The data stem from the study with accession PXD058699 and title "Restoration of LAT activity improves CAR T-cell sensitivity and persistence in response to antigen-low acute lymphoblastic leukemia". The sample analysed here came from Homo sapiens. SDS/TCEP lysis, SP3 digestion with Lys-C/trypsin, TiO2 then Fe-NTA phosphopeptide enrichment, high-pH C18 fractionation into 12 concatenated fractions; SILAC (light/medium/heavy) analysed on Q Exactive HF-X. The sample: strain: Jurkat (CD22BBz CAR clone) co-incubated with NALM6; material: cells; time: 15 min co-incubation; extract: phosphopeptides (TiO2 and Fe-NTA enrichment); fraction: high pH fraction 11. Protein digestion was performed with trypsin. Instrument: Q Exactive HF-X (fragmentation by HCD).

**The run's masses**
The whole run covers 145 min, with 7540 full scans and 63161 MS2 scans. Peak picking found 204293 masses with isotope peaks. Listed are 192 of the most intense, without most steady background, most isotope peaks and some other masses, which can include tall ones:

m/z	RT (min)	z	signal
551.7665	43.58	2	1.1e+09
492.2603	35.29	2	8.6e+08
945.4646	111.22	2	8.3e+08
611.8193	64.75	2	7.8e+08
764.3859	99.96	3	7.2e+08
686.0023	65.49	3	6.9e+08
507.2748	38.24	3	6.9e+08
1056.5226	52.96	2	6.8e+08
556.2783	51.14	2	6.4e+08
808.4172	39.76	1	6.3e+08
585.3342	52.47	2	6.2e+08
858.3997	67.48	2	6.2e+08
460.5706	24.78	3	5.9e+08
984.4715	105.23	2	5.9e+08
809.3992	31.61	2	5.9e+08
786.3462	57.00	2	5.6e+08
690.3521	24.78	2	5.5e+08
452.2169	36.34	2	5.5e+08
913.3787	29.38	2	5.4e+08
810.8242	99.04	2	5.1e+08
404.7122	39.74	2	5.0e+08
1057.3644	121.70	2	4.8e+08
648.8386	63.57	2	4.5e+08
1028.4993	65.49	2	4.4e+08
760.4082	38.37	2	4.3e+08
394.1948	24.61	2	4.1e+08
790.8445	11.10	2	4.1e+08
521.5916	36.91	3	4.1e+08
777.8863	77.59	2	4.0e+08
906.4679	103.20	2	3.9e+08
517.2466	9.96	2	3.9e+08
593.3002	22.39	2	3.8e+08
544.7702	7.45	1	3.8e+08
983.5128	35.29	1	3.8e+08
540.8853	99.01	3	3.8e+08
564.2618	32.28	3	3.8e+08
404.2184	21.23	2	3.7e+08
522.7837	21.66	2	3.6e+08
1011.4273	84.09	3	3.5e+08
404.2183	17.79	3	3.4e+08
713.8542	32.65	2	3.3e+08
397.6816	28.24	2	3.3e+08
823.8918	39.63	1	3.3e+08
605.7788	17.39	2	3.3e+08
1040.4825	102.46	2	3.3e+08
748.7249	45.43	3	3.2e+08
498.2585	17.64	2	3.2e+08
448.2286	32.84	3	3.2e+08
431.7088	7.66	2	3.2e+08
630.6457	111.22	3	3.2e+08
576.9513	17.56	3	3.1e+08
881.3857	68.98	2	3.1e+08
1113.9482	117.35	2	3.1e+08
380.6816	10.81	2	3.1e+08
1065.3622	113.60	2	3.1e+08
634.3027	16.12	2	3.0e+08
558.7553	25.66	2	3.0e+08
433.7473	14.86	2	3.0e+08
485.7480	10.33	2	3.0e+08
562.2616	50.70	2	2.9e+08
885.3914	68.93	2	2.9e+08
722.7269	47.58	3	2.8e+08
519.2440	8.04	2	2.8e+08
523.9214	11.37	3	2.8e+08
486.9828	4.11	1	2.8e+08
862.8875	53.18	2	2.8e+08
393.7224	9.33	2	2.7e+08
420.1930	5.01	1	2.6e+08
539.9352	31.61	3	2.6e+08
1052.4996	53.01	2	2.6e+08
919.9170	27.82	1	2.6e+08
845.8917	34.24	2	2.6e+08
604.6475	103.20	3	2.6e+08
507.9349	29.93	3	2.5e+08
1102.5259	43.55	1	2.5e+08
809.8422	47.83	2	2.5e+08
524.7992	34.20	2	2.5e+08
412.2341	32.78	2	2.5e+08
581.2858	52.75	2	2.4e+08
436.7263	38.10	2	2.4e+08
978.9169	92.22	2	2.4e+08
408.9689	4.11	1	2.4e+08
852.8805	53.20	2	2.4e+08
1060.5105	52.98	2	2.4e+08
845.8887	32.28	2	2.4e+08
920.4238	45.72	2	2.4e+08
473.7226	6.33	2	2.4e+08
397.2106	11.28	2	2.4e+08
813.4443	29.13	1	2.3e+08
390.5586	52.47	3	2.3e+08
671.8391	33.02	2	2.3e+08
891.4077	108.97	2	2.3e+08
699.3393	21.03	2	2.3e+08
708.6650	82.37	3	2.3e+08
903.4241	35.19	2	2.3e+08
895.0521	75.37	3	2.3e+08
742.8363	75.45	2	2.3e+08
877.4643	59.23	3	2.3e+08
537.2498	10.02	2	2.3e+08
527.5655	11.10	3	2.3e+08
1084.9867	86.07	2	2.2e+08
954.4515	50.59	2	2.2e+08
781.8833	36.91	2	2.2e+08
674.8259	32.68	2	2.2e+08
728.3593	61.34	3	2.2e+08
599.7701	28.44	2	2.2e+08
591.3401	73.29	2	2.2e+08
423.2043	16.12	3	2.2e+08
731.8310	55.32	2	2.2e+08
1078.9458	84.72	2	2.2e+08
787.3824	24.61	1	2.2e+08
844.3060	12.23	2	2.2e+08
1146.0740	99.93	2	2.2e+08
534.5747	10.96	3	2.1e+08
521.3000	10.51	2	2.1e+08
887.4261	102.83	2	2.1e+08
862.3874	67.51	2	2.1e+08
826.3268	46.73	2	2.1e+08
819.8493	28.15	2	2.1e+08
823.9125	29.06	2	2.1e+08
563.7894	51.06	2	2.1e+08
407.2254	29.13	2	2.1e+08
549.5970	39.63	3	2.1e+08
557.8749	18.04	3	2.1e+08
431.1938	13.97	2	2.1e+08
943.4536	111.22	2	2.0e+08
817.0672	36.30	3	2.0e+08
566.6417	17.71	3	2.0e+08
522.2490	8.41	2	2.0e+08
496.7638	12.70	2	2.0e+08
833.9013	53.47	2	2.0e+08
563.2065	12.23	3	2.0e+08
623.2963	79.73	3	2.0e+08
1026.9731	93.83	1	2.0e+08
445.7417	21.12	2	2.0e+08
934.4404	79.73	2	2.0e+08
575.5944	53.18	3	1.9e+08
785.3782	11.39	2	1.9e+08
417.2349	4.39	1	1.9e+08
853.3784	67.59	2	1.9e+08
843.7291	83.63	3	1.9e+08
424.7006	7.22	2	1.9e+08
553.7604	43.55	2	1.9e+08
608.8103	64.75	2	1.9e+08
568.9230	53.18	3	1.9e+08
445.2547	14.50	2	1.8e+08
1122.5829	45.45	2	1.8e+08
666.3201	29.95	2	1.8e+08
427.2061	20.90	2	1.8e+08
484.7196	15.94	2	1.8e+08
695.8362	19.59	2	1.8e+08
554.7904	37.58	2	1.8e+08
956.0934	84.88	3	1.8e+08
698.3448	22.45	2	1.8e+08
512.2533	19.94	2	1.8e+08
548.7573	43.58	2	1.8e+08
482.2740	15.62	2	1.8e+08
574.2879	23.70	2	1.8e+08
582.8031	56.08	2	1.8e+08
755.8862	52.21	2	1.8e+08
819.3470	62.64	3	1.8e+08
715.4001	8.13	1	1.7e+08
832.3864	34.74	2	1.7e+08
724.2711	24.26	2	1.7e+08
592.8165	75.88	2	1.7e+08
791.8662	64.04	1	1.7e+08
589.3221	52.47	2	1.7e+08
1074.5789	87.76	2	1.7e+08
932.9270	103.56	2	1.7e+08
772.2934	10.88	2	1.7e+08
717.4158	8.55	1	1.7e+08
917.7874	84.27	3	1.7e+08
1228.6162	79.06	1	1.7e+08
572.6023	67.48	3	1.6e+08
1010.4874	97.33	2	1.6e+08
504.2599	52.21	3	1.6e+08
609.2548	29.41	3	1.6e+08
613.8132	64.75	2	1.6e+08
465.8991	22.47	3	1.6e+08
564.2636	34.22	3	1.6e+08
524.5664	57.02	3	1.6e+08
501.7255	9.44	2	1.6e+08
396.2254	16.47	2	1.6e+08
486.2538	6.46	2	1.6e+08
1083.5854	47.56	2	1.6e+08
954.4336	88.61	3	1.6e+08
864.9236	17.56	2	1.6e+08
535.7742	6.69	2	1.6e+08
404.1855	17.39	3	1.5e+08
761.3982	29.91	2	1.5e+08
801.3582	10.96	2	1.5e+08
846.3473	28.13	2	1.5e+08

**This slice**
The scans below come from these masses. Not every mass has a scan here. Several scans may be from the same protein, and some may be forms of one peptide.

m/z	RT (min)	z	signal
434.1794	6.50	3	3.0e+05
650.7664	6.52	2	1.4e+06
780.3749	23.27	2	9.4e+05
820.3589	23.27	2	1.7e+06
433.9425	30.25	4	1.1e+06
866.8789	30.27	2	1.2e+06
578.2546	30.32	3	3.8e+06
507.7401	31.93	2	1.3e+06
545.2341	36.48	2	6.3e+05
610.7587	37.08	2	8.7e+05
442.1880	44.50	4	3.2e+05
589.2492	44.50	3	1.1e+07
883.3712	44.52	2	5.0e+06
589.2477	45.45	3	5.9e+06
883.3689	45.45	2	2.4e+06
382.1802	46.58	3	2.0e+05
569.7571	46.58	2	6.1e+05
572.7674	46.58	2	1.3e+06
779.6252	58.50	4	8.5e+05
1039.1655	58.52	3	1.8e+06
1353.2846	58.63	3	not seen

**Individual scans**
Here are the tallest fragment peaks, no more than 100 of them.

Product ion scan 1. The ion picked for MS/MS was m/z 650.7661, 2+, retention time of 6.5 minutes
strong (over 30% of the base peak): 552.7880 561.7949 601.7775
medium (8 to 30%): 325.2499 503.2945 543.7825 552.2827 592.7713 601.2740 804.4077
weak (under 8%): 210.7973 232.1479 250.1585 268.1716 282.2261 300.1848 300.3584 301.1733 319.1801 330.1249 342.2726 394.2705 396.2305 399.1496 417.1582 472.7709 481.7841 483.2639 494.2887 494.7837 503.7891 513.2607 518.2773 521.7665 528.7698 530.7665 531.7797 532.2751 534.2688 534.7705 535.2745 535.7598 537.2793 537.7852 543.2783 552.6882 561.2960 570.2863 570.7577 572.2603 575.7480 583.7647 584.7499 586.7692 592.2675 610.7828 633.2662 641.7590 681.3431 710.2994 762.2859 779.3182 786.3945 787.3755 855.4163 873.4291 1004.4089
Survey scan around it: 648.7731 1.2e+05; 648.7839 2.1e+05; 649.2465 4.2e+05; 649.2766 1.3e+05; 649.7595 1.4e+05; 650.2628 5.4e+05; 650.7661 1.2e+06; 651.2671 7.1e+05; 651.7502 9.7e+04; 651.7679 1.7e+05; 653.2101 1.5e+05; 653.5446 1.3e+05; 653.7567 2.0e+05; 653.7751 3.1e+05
Labelled peaks: y2 +SR[Label:13C(6)] = 268.1716, y3 +Q = 396.2305, y4 +S = 483.2639, y7 +PHS = 804.4077, b2 +S[Phospho]R[Label:13C(6)] = 330.1249, y2-H2O = 250.1585, y5-H2O = 552.2827, y7-H2O = 786.3945, y7-NH3 = 787.3755, y8-H3PO4 = 873.4291, y9-H3PO4(2+) = 518.2773, b2-H3PO4 = 232.1479, b3-H3PO4 = 399.1496, b5-H3PO4 = 633.2662, parent-H3PO4(2+) = 601.7775, parent-H2O(2+) = 641.7590
Best candidate: S[Phospho]R[Label:13C(6)]S[Phospho]PHSSQSR[Label:13C(6)] [0.99]

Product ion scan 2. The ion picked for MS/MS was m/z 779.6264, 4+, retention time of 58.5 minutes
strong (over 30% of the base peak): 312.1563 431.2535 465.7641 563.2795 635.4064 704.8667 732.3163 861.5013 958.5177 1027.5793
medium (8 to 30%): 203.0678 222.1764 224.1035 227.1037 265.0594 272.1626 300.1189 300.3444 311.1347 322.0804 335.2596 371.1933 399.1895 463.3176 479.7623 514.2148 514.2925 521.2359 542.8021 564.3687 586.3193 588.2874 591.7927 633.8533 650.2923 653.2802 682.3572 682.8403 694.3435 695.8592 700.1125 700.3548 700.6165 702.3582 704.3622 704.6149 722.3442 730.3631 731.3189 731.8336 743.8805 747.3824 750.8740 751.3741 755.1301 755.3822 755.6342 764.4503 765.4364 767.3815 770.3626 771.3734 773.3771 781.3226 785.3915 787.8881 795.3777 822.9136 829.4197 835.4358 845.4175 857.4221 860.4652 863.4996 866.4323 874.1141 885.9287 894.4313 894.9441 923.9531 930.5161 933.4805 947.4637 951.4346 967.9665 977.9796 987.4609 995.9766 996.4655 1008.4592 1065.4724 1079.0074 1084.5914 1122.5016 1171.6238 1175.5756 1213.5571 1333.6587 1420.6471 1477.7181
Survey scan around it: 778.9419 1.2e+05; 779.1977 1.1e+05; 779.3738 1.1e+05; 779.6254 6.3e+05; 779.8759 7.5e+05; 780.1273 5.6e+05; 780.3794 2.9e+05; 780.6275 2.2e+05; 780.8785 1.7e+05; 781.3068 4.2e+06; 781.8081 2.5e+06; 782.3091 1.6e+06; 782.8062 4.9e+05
Labelled peaks: y2 +AK[Label:2H(4)] = 222.1764, y3 +L = 335.2596, y4 +Q = 463.3176, y5 +T = 564.3687, y6 +A = 635.4064, y7 +E = 764.4503, y8 +P = 861.5013, y8(2+) = 431.2535, y10(2+) +PS[Phospho] = 563.2795, y11(2+) +G = 591.7927, b2 +SD = 203.0678, b3 +P = 300.1189, b4 +V = 399.1895, b5 +D = 514.2148, b9 = 987.4609, b11 +PE = 1213.5571, b14(2+) +K[Label:2H(4)]ED = 795.3777, b17(2+) +VSA = 923.9531, b19(2+) +SG = 995.9766, y9-H3PO4 = 930.5161, y9-H3PO4(2+) = 465.7641, y10-H3PO4 = 1027.5793, y10-H3PO4(2+) = 514.2925, y11-H3PO4 = 1084.5914, y11-H3PO4(2+) = 542.8021, y12-H3PO4 = 1171.6238, y12-H3PO4(2+) = 586.3193, b21-H3PO4(2+) = 1079.0074, a4 = 371.1933, parent-H3PO4(4+) = 755.1301, int(DPV) = 312.1563, int(GPS[Phospho]) = 322.0804, parent-H3PO4(4+) iso1 = 755.3822, parent-H3PO4(4+) iso2 = 755.6342
Best candidate: SDPVDPDK[Label:2H(4)]EPEK[Label:2H(4)]EDVSASGPS[Phospho]PEATQLAK[Label:2H(4)] [0.99]

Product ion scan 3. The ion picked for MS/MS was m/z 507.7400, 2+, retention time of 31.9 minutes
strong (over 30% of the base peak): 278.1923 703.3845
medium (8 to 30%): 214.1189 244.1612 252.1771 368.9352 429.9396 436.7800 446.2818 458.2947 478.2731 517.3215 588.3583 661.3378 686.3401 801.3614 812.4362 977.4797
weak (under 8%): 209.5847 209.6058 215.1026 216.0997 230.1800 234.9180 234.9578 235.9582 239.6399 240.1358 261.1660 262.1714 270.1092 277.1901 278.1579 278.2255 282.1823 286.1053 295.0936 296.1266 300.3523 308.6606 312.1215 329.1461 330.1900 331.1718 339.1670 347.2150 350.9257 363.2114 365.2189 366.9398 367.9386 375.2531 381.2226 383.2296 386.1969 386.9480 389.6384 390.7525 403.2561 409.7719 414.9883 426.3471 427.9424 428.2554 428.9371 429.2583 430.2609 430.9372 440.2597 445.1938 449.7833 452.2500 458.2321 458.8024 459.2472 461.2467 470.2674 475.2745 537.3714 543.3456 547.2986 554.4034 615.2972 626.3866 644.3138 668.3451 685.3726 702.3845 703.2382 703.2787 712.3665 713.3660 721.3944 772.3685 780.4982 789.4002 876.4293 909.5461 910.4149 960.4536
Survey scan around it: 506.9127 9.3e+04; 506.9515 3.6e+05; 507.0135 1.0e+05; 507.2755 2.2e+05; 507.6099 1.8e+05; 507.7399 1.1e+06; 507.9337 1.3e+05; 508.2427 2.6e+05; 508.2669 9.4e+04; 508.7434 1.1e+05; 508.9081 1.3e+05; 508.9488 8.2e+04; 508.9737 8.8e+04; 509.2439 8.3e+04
Labelled peaks: y2 +PR[Label:13C(6)] = 278.1923, y3 +S[Phospho] = 445.1938, y5 +AV = 615.2972, y6 +A = 686.3401, y7 +D = 801.3614, b2 +NV = 214.1189, b3 +D = 329.1461, y2-NH3 = 261.1660, y3-H3PO4 = 347.2150, y4-H3PO4 = 446.2818, y5-H3PO4 = 517.3215, y6-H3PO4 = 588.3583, y7-H3PO4 = 703.3845, b3-NH3 = 312.1215, int(VD) = 215.1026
Best candidate: NVDAAVS[Phospho]PR[Label:13C(6)] [0.99]

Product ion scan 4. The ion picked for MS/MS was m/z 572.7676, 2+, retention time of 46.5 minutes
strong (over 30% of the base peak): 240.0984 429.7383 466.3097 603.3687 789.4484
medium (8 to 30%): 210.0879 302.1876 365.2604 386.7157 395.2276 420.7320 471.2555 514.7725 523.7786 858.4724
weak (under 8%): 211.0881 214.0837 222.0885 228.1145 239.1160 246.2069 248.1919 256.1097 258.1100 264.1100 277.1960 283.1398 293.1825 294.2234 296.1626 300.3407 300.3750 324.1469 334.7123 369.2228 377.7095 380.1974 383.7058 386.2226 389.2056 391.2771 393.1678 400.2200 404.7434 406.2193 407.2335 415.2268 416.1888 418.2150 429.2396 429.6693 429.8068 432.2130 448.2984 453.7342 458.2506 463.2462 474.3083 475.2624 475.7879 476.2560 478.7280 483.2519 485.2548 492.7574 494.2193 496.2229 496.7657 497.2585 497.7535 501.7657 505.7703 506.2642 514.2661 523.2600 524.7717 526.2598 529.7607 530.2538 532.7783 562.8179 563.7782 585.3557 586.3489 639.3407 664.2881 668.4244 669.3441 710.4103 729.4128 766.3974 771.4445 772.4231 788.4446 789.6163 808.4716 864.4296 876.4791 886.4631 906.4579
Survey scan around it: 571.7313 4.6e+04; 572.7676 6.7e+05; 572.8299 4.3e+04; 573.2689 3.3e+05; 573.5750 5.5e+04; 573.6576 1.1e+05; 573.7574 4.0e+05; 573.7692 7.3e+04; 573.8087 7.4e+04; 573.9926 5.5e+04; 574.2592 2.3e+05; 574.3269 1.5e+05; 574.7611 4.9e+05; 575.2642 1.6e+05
Labelled peaks: y2 +LR[Label:13C(6)] = 294.2234, y3 +A = 365.2604, y4 +T = 466.3097, y5 +H = 603.3687, y5(2+) = 302.1876, y6 +W = 789.4484, y6(2+) = 395.2276, y7(2+) +S[Phospho] = 478.7280, y2-NH3 = 277.1960, y4-H2O = 448.2984, y5-H2O = 585.3557, y5-H2O(2+) = 293.1825, y6-H2O = 771.4445, y6-NH3 = 772.4231, y6-H2O(2+) = 386.2226, y6-NH3(2+) = 386.7157, y7-H3PO4 = 858.4724, y7-H3PO4(2+) = 429.7383, b3-H3PO4 = 258.1100, parent-H3PO4(2+) = 523.7786, int(HT) = 239.1160, int(WH) = 324.1469
Best candidate: STS[Phospho]WHTALR[Label:13C(6)] [0.90]; S[Phospho]TSWHTALR[Label:13C(6)] [0.10]

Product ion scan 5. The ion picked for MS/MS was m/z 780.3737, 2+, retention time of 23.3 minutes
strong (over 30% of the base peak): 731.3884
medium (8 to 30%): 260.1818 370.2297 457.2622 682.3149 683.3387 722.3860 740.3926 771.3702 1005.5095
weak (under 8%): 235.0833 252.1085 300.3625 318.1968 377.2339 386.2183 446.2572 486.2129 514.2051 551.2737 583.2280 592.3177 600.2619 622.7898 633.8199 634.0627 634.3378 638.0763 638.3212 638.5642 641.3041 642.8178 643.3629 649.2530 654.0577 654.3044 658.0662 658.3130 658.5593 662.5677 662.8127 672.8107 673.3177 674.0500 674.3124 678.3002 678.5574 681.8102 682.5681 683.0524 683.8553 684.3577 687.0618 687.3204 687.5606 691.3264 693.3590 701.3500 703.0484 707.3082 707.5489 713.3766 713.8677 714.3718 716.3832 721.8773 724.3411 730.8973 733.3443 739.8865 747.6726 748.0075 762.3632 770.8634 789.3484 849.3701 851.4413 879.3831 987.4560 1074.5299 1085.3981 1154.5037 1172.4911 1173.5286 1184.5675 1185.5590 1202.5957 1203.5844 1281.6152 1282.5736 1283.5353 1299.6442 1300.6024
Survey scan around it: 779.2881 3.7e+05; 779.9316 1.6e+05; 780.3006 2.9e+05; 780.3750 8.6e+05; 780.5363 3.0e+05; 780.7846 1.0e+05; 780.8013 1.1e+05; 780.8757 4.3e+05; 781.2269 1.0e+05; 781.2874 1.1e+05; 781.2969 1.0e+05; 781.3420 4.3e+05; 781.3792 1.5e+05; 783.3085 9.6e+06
Labelled peaks: y6 = 693.3590, y8 +AS = 851.4413, y10 +PG = 1005.5095, y11 +S[Phospho] = 1172.4911, b2 +R[Label:13C(6)]P = 260.1818, y11-H3PO4 = 1074.5299, y11-H2O = 1154.5037, y12-H3PO4 = 1202.5957, y12-H2O = 1282.5736, y12-NH3 = 1283.5353, y13-H3PO4 = 1299.6442, b3-H2O = 370.2297, b4-H3PO4 = 457.2622, b8-H2O = 849.3701, b13-H3PO4 = 1281.6152, parent-H3PO4(2+) = 731.3884, parent-H2O(2+) = 771.3702
Best candidate: R[Label:13C(6)]PQS[Phospho]PGASPSQAER[Label:13C(6)] [0.99]

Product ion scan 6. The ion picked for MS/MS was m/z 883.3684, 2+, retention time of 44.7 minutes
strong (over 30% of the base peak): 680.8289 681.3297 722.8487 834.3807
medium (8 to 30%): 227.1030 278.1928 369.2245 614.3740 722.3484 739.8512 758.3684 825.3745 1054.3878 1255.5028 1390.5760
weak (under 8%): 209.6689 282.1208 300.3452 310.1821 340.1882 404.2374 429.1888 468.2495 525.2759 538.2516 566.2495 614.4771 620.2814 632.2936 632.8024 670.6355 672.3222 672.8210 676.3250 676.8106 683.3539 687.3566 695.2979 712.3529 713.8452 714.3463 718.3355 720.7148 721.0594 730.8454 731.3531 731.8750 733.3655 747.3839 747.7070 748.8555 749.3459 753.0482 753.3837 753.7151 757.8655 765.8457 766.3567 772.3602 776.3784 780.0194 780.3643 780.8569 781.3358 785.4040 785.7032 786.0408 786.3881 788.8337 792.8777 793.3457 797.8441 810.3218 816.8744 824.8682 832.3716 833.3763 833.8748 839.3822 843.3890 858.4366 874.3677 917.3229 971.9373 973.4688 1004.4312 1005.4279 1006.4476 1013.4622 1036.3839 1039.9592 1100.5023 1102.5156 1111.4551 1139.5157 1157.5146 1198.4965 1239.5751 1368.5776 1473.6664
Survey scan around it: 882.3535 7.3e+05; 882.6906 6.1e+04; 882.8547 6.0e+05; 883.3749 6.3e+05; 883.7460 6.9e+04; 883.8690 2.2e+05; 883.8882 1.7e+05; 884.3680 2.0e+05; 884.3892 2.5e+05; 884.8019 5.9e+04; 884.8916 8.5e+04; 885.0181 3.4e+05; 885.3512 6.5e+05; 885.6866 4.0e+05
Labelled peaks: y2 +PR[Label:13C(6)] = 278.1928, y6 = 712.3529, b3 +HGS = 282.1208, b4 +F = 429.1888, b5 +H = 566.2495, b6 +E = 695.2979, b7 +D = 810.3218, b9 +ED = 1054.3878, y4-H3PO4 = 404.2374, y6-H3PO4 = 614.3740, y8-H3PO4 = 858.4366, y9-H3PO4 = 973.4688, y10-H3PO4 = 1102.5156, y11-H3PO4 = 1239.5751, y13-H3PO4 = 1473.6664, y14-H3PO4(2+) = 765.8457, b9-H2O = 1036.3839, b13-H3PO4 = 1390.5760, a5 = 538.2516, parent-H3PO4(2+) = 834.3807, parent-H2O(2+) = 874.3677
Best candidate: HGSFHEDEDPIGS[Phospho]PR[Label:13C(6)] [0.99]

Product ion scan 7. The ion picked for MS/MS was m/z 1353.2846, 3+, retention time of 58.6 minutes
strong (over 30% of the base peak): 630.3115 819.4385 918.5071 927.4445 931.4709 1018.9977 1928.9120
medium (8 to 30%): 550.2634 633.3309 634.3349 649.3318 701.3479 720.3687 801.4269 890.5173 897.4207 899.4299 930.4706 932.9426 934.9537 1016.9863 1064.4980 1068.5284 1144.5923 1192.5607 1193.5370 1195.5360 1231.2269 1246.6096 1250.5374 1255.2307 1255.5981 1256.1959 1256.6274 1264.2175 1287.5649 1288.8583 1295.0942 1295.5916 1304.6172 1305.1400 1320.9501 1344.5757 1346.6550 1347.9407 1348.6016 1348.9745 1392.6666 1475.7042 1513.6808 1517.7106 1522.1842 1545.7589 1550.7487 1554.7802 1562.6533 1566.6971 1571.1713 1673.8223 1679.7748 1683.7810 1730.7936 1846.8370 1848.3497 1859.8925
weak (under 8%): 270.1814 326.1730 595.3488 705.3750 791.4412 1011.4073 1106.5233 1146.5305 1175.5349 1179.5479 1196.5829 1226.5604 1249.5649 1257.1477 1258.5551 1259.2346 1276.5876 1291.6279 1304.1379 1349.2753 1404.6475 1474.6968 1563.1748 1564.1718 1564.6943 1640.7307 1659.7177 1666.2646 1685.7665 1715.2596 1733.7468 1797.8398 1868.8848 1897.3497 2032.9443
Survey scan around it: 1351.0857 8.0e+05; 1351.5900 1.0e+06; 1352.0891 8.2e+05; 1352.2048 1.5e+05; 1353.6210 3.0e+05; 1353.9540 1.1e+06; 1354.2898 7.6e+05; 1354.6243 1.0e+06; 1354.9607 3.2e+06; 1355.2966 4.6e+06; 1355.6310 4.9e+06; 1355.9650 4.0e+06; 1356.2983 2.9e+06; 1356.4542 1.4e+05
Labelled peaks: y5 = 630.3115, y6 +A = 701.3479, y8 +PE = 927.4445, y9 +H = 1064.4980, y10 +Q = 1192.5607, y11 +V = 1291.6279, y12 +T = 1392.6666, y14 +GT = 1550.7487, y15 +E = 1679.7748, y16(2+) +N = 897.4207, y17(2+) +A = 932.9426, y19 +PA = 2032.9443, y19(2+) = 1016.9863, b3 +VVA = 270.1814, b6 +PVE = 595.3488, b8 +SH = 819.4385, b9 +V = 918.5071, b11 +PE = 1144.5923, y10-NH3 = 1175.5349, y13-H2O = 1475.7042, b8-H2O = 801.4269, a8 = 791.4412, a9 = 890.5173, int(PVE) = 326.1730, int(PVESH) = 550.2634, int(PVESHV) = 649.3318
Best candidate: VVAPVESHVPESNQAQGES[Phospho]PAANEGTTVQHPEAPQEEK [0.65]; VVAPVESHVPES[Phospho]NQAQGESPAANEGTTVQHPEAPQEEK [0.25]

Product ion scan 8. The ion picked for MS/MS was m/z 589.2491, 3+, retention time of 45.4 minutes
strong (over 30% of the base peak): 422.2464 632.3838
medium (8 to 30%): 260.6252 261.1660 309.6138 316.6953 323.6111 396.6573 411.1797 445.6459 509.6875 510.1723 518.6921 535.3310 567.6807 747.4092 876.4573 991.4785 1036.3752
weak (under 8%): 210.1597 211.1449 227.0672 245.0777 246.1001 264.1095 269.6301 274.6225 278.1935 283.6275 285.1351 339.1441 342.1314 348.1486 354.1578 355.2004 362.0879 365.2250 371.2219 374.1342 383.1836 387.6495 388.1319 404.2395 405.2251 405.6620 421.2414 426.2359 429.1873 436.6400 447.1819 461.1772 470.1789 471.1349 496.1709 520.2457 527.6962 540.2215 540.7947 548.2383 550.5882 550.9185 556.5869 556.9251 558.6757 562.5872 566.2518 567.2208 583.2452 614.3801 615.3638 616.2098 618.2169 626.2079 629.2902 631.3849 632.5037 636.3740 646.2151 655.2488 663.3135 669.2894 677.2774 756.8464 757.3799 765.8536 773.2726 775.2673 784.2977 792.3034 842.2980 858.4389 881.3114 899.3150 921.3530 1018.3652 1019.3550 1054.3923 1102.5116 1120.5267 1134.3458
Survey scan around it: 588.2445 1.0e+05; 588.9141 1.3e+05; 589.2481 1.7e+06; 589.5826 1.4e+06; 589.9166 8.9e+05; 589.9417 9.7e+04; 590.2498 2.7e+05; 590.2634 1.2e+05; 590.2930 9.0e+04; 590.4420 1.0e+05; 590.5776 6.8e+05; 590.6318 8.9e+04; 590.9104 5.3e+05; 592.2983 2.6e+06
Labelled peaks: y2 +PR[Label:13C(6)] = 278.1935, y3 +S = 365.2250, y4 +G = 422.2464, y5 +I = 535.3310, y6 +P = 632.3838, y6(2+) = 316.6953, y7 +D = 747.4092, y8 +E = 876.4573, y9 +D = 991.4785, y10 +E = 1120.5267, y11(2+) +H = 629.2902, b3 +HGS[Phospho] = 362.0879, b5 +FH = 646.2151, b5(2+) = 323.6111, b6 +E = 775.2673, b6(2+) = 388.1319, b7(2+) +D = 445.6459, b8(2+) +E = 510.1723, b9 +D = 1134.3458, b9(2+) = 567.6807, b10(2+) +P = 616.2098, y2-NH3 = 261.1660, y4-H2O = 404.2395, y4-NH3 = 405.2251, y6-H2O = 614.3801, y6-NH3 = 615.3638, y8-H2O = 858.4389, y10-H2O = 1102.5116, y14-H3PO4(2+) = 765.8536, b3-H3PO4 = 264.1095, b4-H3PO4 = 411.1797, b5-H3PO4 = 548.2383, b5-H3PO4(2+) = 274.6225, b6-H3PO4 = 677.2774, b6-H3PO4(2+) = 339.1441, b7-H3PO4 = 792.3034, b7-H3PO4(2+) = 396.6573, b7-H2O(2+) = 436.6400, b8-H3PO4 = 921.3530, b8-H3PO4(2+) = 461.1772, b9-H3PO4 = 1036.3752, b9-H3PO4(2+) = 518.6921, b9-H2O(2+) = 558.6757, b10-H3PO4(2+) = 567.2208, b14-H2O(2+) = 784.2977, a5 = 618.2169, parent-H3PO4(3+) = 556.5869, parent-H2O(3+) = 583.2452, int(PI) = 211.1449, int(ED-H2O) = 227.0672, int(ED) = 245.0777, int(FH) = 285.1351, int(EDP) = 342.1314, int(PIGS) = 355.2004, parent-H3PO4(3+) iso1 = 556.9251
Best candidate: HGS[Phospho]FHEDEDPIGSPR[Label:13C(6)] [0.99]

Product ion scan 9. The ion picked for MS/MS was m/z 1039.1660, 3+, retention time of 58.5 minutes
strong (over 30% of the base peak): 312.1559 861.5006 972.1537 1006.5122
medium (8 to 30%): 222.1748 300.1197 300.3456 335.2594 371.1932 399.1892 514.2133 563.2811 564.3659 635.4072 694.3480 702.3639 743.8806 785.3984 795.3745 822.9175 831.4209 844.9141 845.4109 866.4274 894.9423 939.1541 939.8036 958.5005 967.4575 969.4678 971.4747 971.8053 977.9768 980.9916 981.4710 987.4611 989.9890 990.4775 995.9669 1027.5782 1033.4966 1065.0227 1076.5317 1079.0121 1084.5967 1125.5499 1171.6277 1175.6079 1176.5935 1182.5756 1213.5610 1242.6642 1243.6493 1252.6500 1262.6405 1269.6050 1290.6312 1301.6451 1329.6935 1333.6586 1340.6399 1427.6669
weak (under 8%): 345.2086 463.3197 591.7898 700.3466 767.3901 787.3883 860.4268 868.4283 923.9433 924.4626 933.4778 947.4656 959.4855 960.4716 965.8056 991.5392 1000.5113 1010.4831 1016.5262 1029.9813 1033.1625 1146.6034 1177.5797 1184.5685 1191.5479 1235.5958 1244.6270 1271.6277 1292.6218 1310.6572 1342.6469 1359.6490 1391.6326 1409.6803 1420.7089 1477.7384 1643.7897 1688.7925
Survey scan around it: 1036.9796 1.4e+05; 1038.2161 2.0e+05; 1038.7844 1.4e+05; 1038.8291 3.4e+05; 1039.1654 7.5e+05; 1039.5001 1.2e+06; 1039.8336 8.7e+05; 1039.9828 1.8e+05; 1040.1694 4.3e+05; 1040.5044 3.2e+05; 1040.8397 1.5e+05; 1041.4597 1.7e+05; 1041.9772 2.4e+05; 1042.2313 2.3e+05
Same neutral mass as scan 2, at another charge and at about the same time. Shared peaks include that scan's y2, y3, y4, y5, y6, y8, y10(2+) and y11(2+).
Labelled peaks: y2 +AK[Label:2H(4)] = 222.1748, y3 +L = 335.2594, y4 +Q = 463.3197, y5 +T = 564.3659, y6 +A = 635.4072, y8 +PE = 861.5006, y10 +PS[Phospho] = 1125.5499, y10(2+) = 563.2811, y11 +G = 1182.5756, y11(2+) = 591.7898, y12 +S = 1269.6050, y13 +A = 1340.6399, y14 +S = 1427.6669, y20(2+) = 1065.0227, y24(2+) = 1301.6451, y27(3+) +PVD = 971.8053, b3 +SDP = 300.1197, b4 +V = 399.1892, b5 +D = 514.2133, b9 = 987.4611, b11 +PE = 1213.5610, b14(2+) +K[Label:2H(4)]ED = 795.3745, b15 +V = 1688.7925, b15(2+) = 844.9141, b17(2+) +SA = 923.9433, b18(2+) +S = 967.4575, b19(2+) +G = 995.9669, y9-H2O = 1010.4831, y10-H3PO4 = 1027.5782, y11-H3PO4 = 1084.5967, y12-H3PO4 = 1171.6277, y13-H3PO4 = 1242.6642, y14-H3PO4 = 1329.6935, y14-H2O = 1409.6803, y22-H3PO4(2+) = 1146.6034, y24-H3PO4(2+) = 1252.6500, y24-H2O(2+) = 1292.6218, b21-H3PO4(2+) = 1079.0121, a4 = 371.1932, parent-H3PO4(3+) = 1006.5122, parent-H2O(3+) = 1033.1625, parent-NH3(3+) = 1033.4966, int(DPV) = 312.1559, int(PDK[Label:2H(4)]) = 345.2086, int(PDK[Label:2H(4)]EPE) = 700.3466, int(PEK[Label:2H(4)]EDV) = 702.3639, b15(2+) iso1 = 845.4109
Best candidate: SDPVDPDK[Label:2H(4)]EPEK[Label:2H(4)]EDVSASGPS[Phospho]PEATQLAK[Label:2H(4)] [0.99]

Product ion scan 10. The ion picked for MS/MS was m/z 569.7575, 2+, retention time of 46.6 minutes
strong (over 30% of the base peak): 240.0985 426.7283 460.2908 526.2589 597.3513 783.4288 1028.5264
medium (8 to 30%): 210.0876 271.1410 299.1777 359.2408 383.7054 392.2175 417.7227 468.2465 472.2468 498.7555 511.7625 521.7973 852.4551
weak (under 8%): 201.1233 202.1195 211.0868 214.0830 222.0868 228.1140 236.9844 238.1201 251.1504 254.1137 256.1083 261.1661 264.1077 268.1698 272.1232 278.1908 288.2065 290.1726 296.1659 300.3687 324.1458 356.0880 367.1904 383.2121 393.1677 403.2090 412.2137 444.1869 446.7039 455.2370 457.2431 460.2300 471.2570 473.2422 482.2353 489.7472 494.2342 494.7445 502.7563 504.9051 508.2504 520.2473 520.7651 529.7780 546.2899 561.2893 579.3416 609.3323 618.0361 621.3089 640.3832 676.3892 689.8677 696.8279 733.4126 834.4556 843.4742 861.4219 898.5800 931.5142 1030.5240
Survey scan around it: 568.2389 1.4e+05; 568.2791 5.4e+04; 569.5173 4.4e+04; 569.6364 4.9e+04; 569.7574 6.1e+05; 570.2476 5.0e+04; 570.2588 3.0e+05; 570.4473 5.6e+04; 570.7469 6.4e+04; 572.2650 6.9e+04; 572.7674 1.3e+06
Against scan 4, the neutral mass is about 6.02 Da lighter. Moved by the same mass, divided by the ion's charge: that scan's y2 to 288.2065, y3 to 359.2408, y4 to 460.2908, y5 to 597.3513, y5(2+) to 299.1777.
Labelled peaks: y2 +LR = 288.2065, y3 +A = 359.2408, y4 +T = 460.2908, y5 +H = 597.3513, y5(2+) = 299.1777, y6 +W = 783.4288, y6(2+) = 392.2175, b3 +STS[Phospho] = 356.0880, y5-H2O = 579.3416, y5-H2O(2+) = 290.1726, y6-H2O(2+) = 383.2121, y6-NH3(2+) = 383.7054, y7-H3PO4 = 852.4551, y7-H3PO4(2+) = 426.7283, b4-H3PO4 = 444.1869, parent-H3PO4(2+) = 520.7651, int(WH) = 324.1458
Best candidate: STS[Phospho]WHTALR [0.90]; S[Phospho]TSWHTALR [0.10]

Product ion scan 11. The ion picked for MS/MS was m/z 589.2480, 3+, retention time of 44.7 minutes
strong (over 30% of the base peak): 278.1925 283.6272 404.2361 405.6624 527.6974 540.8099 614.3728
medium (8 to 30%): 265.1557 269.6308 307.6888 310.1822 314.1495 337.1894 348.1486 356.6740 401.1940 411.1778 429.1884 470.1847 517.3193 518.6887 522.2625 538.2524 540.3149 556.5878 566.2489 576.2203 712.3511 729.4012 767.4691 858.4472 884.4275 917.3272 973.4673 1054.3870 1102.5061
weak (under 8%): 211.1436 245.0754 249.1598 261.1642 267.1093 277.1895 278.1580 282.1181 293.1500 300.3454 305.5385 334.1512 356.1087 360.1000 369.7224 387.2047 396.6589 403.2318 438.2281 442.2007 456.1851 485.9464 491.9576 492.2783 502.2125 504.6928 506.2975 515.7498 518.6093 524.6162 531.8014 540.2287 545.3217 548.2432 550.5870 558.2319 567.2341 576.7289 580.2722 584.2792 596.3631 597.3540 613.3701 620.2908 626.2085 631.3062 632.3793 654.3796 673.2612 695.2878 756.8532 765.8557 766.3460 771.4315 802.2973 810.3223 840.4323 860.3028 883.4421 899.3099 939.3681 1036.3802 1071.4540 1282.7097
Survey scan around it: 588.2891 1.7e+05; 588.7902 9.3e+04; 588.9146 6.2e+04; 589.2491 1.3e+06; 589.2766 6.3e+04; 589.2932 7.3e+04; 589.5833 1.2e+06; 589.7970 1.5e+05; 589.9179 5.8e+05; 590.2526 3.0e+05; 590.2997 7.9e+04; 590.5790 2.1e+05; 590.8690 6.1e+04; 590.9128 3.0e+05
Same neutral mass as scan 6, in a different charge state and at about the same time. Recurring here: that scan's b3, b4, b5, b6, b7, b9, y2 and y6.
Labelled peaks: y2 +PR[Label:13C(6)] = 278.1925, y4 +GS[Phospho] = 502.2125, y6 +PI = 712.3511, y6(2+) = 356.6740, y9 +DED = 1071.4540, b3 +HGS = 282.1181, b4 +F = 429.1884, b5 +H = 566.2489, b5(2+) = 283.6272, b6 +E = 695.2878, b6(2+) = 348.1486, b7 +D = 810.3223, b7(2+) = 405.6624, b8 +E = 939.3681, b8(2+) = 470.1847, b9 +D = 1054.3870, b9(2+) = 527.6974, b10(2+) +P = 576.2203, y2-NH3 = 261.1642, y4-H3PO4 = 404.2361, y5-H3PO4 = 517.3193, y6-H3PO4 = 614.3728, y6-H3PO4(2+) = 307.6888, y7-H3PO4 = 729.4012, y8-H3PO4 = 858.4472, y9-H3PO4 = 973.4673, y10-H3PO4 = 1102.5061, y11-H3PO4(2+) = 620.2908, y14-H3PO4(2+) = 765.8557, b4-H2O = 411.1778, b5-H2O = 548.2432, b7-H2O(2+) = 396.6589, b9-H2O = 1036.3802, b9-H2O(2+) = 518.6887, a4 = 401.1940, a5 = 538.2524, parent-H3PO4(3+) = 556.5878, int(PI) = 211.1436, int(ED) = 245.0754, int(HE) = 267.1093
Best candidate: HGSFHEDEDPIGS[Phospho]PR[Label:13C(6)] [0.99]

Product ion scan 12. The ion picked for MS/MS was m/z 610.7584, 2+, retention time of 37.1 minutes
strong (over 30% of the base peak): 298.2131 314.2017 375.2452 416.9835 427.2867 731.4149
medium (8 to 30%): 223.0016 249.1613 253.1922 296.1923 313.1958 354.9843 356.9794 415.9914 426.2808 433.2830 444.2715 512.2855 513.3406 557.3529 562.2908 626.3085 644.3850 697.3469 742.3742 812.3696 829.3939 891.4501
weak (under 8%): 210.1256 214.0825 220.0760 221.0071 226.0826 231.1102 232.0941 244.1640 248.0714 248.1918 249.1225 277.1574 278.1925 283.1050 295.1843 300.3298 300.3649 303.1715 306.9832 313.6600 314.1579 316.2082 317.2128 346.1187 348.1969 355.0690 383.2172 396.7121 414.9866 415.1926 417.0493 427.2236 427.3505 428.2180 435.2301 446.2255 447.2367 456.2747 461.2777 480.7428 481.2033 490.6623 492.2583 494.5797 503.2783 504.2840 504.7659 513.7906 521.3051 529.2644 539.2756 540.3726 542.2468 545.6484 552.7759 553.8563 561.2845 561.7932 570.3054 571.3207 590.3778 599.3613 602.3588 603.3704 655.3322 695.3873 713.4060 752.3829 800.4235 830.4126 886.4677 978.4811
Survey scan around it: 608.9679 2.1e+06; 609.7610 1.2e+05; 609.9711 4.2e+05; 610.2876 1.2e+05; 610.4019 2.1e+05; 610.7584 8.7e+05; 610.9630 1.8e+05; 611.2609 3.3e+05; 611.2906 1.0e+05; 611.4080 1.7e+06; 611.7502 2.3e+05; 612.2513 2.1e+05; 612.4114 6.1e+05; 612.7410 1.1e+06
Labelled peaks: y2 +PR[Label:13C(6)] = 278.1925, y3 +P = 375.2452, y4 +S[Phospho] = 542.2468, y5 +L = 655.3322, y7 +SS = 829.3939, b3 +SGS = 232.0941, y4-H3PO4 = 444.2715, y5-H3PO4 = 557.3529, y6-H3PO4 = 644.3850, y7-H3PO4 = 731.4149, y7-NH3 = 812.3696, y8-H3PO4 = 891.4501, y8-H3PO4(2+) = 446.2255, y9-H3PO4 = 978.4811, b3-H2O = 214.0825
Best candidate: SGSC[Carbamidomethyl]SSLS[Phospho]PPR[Label:13C(6)] [0.99]

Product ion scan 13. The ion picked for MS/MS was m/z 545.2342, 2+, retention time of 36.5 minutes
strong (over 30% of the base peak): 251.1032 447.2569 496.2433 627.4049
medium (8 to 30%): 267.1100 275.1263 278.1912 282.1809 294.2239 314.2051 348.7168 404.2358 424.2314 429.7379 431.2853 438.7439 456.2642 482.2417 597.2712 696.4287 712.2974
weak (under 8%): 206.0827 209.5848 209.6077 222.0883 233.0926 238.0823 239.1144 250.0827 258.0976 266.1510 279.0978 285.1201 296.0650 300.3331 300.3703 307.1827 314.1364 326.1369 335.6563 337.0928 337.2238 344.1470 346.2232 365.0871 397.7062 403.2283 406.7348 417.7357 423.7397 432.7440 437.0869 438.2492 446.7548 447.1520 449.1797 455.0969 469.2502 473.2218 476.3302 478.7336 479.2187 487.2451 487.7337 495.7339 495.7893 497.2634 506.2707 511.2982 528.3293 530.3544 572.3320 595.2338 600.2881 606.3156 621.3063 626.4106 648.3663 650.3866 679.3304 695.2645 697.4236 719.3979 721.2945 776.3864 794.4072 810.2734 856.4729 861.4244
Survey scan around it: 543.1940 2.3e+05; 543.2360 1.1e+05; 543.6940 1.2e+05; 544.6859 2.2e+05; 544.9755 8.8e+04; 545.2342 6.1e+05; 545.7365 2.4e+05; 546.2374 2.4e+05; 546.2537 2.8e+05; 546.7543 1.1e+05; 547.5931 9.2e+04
Labelled peaks: y2 +LR[Label:13C(6)] = 294.2239, y3 +H = 431.2853, y4 +V = 530.3544, y5 +P = 627.4049, y5(2+) = 314.2051, y6 +S[Phospho] = 794.4072, y6(2+) = 397.7062, b2 +S[Phospho]Q = 296.0650, y6-H3PO4 = 696.4287, y6-H2O = 776.3864, y6-H3PO4(2+) = 348.7168, b3-H3PO4 = 365.0871, parent-H3PO4(2+) = 496.2433
Best candidate: S[Phospho]QS[Phospho]PVHLR[Label:13C(6)] [0.99]

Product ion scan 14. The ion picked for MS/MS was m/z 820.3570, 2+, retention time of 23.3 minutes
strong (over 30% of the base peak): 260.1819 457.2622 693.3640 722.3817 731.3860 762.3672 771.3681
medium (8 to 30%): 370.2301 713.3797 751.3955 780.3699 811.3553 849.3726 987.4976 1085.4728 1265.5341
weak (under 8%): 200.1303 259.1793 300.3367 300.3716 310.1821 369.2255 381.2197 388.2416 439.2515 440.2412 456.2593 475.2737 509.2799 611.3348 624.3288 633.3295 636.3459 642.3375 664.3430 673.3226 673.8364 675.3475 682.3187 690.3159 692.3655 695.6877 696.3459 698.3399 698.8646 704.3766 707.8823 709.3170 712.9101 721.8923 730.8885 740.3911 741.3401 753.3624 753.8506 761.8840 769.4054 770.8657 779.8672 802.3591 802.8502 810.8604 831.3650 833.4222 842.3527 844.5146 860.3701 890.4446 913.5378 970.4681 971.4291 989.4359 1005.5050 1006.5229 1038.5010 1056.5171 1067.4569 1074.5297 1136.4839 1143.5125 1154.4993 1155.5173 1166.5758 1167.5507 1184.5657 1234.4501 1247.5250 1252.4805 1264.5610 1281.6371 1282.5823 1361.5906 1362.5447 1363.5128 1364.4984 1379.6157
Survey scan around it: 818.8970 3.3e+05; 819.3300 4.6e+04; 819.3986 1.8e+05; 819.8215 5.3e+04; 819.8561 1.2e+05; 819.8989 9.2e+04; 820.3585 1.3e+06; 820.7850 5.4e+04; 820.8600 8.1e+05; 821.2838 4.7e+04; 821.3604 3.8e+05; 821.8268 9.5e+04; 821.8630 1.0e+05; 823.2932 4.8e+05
Relative to scan 5, this peptide measures about 79.97 Da heavier. Recurring here: that scan's b2 and y6. Moved by the same mass: scan 5's y10 to 1085.4728, y11 to 1252.4805.
Labelled peaks: y2 +ER[Label:13C(6)] = 310.1821, y3 +A = 381.2197, y4 +Q = 509.2799, y6 +PS = 693.3640, y7 +S[Phospho] = 860.3701, y10 +PGA = 1085.4728, y11 +S[Phospho] = 1252.4805, b2 +R[Label:13C(6)]P = 260.1819, b3 +Q = 388.2416, b6 +S[Phospho]PG = 709.3170, y6-H2O = 675.3475, y7-H2O = 842.3527, y8-H3PO4 = 833.4222, y9-H3PO4 = 890.4446, y10-H3PO4 = 987.4976, y10-H2O = 1067.4569, y11-H3PO4 = 1154.4993, y11-H2O = 1234.4501, y12-NH3 = 1363.5128, y13-H3PO4 = 1379.6157, y13-H3PO4(2+) = 690.3159, b3-H2O = 370.2301, b4-H3PO4 = 457.2622, b6-H3PO4 = 611.3348, b8-H3PO4 = 849.3726, b13-H3PO4 = 1361.5906, parent-H3PO4(2+) = 771.3681, parent-H2O(2+) = 811.3553
Best candidate: R[Label:13C(6)]PQS[Phospho]PGAS[Phospho]PSQAER[Label:13C(6)] [0.95]

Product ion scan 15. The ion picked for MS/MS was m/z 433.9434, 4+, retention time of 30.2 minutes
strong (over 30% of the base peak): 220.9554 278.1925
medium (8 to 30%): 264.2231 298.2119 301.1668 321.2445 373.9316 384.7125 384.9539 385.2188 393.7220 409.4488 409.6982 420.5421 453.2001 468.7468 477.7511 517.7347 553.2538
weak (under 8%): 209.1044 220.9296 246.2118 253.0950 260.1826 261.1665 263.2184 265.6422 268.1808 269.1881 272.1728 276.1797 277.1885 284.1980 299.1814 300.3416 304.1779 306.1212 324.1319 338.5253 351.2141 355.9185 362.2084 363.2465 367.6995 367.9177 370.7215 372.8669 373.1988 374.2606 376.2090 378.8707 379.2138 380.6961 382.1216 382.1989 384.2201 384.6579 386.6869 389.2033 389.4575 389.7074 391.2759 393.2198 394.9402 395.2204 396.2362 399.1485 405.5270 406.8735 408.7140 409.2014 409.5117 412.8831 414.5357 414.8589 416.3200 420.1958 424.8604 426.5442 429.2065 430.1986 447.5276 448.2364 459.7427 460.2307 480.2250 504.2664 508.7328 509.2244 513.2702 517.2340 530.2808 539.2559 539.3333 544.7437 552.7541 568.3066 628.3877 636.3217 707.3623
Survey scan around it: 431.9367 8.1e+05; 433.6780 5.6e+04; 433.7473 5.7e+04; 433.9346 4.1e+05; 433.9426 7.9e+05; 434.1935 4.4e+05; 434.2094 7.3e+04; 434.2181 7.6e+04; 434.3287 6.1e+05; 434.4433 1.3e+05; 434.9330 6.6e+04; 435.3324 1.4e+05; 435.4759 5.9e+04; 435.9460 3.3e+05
Labelled peaks: y2 +PR[Label:13C(6)] = 278.1925, y3 +D = 393.2198, y4 +H = 530.2808, y4(2+) = 265.6422, y5(2+) +A = 301.1668, y8(2+) +R[Label:13C(6)]FD = 513.2702, y10(3+) +PN = 412.8831, y2-H2O = 260.1826, y2-NH3 = 261.1665, y8-H2O(2+) = 504.2664, b3-H3PO4 = 399.1485, b6-H3PO4(2+) = 386.6869, b8-H3PO4(2+) = 517.7347, b9-H3PO4(2+) = 553.2538, parent-H3PO4(4+) = 409.4488, int(DAH) = 324.1319, int(PNR[Label:13C(6)]FD) = 636.3217, int(PNR[Label:13C(6)]FDA) = 707.3623, parent-H3PO4(4+) iso1 = 409.6982
Best candidate: S[Phospho]R[Label:13C(6)]S[Phospho]PNR[Label:13C(6)]FDAHDPR[Label:13C(6)] [0.99]

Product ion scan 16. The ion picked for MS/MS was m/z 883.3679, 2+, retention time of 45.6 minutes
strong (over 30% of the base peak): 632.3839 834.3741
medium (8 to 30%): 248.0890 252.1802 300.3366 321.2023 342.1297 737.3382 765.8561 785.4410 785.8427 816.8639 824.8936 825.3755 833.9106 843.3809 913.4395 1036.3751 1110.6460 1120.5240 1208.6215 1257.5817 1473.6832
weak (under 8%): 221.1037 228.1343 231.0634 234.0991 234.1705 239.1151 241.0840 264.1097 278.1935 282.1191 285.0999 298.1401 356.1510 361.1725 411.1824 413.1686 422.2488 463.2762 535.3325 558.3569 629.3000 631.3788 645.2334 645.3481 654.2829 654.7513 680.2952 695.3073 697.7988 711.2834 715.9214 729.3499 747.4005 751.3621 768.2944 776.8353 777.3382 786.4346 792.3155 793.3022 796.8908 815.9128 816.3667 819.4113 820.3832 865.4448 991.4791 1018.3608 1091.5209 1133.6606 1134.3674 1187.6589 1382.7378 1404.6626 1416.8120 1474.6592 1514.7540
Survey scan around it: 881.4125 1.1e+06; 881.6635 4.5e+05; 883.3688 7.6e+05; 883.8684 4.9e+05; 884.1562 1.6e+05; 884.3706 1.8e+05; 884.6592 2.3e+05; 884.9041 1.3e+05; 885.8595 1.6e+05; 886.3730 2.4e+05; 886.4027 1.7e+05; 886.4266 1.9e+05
The same neutral mass as scan 8, in a different charge state and at about the same time. The peaks in common include scan 8's y2, y4, y5, y6, y7, y9, y10 and y11(2+).
Labelled peaks: y2 +PR[Label:13C(6)] = 278.1935, y4 +GS = 422.2488, y5 +I = 535.3325, y6 +P = 632.3839, y7 +D = 747.4005, y9 +DE = 991.4791, y10 +E = 1120.5240, y11 +H = 1257.5817, y11(2+) = 629.3000, y12 +F = 1404.6626, b9 = 1134.3674, b14(2+) = 793.3022, y13-H3PO4 = 1473.6832, y13-H3PO4(2+) = 737.3382, y14-H3PO4(2+) = 765.8561, b3-H3PO4 = 264.1097, b4-H3PO4 = 411.1824, b7-H3PO4 = 792.3155, b9-H3PO4 = 1036.3751, parent-H3PO4(2+) = 834.3741, int(EDP) = 342.1297
Best candidate: HGS[Phospho]FHEDEDPIGSPR[Label:13C(6)] [0.99]

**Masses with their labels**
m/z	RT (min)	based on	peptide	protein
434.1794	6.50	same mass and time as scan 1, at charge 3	S[Phospho]R[Label:13C(6)]S[Phospho]PHSSQSR[Label:13C(6)]	SPEN
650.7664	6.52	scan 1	S[Phospho]R[Label:13C(6)]S[Phospho]PHSSQSR[Label:13C(6)]	SPEN
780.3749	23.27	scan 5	R[Label:13C(6)]PQS[Phospho]PGASPSQAER[Label:13C(6)]	SPEN
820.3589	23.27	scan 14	R[Label:13C(6)]PQS[Phospho]PGAS[Phospho]PSQAER[Label:13C(6)]	SPEN
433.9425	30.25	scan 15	S[Phospho]R[Label:13C(6)]S[Phospho]PNR[Label:13C(6)]FDAHDPR[Label:13C(6)]	SPEN
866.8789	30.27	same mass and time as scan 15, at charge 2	S[Phospho]R[Label:13C(6)]S[Phospho]PNR[Label:13C(6)]FDAHDPR[Label:13C(6)]	SPEN
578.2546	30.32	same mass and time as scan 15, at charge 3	S[Phospho]R[Label:13C(6)]S[Phospho]PNR[Label:13C(6)]FDAHDPR[Label:13C(6)]	SPEN
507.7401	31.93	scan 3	NVDAAVS[Phospho]PR[Label:13C(6)]	SPEN
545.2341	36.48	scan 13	S[Phospho]QS[Phospho]PVHLR[Label:13C(6)]	SPEN
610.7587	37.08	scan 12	SGSC[Carbamidomethyl]SSLS[Phospho]PPR[Label:13C(6)]	SPEN
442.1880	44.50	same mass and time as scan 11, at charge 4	HGSFHEDEDPIGS[Phospho]PR[Label:13C(6)]	SPEN
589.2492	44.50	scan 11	HGSFHEDEDPIGS[Phospho]PR[Label:13C(6)]	SPEN
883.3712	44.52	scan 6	HGSFHEDEDPIGS[Phospho]PR[Label:13C(6)]	SPEN
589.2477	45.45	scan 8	HGS[Phospho]FHEDEDPIGSPR[Label:13C(6)]	SPEN
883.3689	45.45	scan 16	HGS[Phospho]FHEDEDPIGSPR[Label:13C(6)]	SPEN
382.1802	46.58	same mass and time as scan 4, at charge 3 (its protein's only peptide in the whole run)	STS[Phospho]WHTALR[Label:13C(6)] (site uncertain)	TRIO (rests on one peptide)
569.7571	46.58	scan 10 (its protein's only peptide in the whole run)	STS[Phospho]WHTALR (site uncertain)	TRIO (rests on one peptide)
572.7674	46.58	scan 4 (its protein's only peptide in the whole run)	STS[Phospho]WHTALR[Label:13C(6)] (site uncertain)	TRIO (rests on one peptide)
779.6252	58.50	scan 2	SDPVDPDK[Label:2H(4)]EPEK[Label:2H(4)]EDVSASGPS[Phospho]PEATQLAK[Label:2H(4)]	SPEN
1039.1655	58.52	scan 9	SDPVDPDK[Label:2H(4)]EPEK[Label:2H(4)]EDVSASGPS[Phospho]PEATQLAK[Label:2H(4)]	SPEN
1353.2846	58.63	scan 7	VVAPVESHVPESNQAQGES[Phospho]PAANEGTTVQHPEAPQEEK (site uncertain)	SPEN

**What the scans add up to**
- Scans 1, 2, 3, 5, 6, 7, 8, 9, 11, 12, 13, 14, 15 and 16: 9 peptides of Msx2-interacting protein (SPEN, Q96T58). These scans cover residues 188-200, 242-251, 725-746, 763-773, 1266-1280, 2095-2103, 2139-2167 and 2348-2385 of its 3664 residues.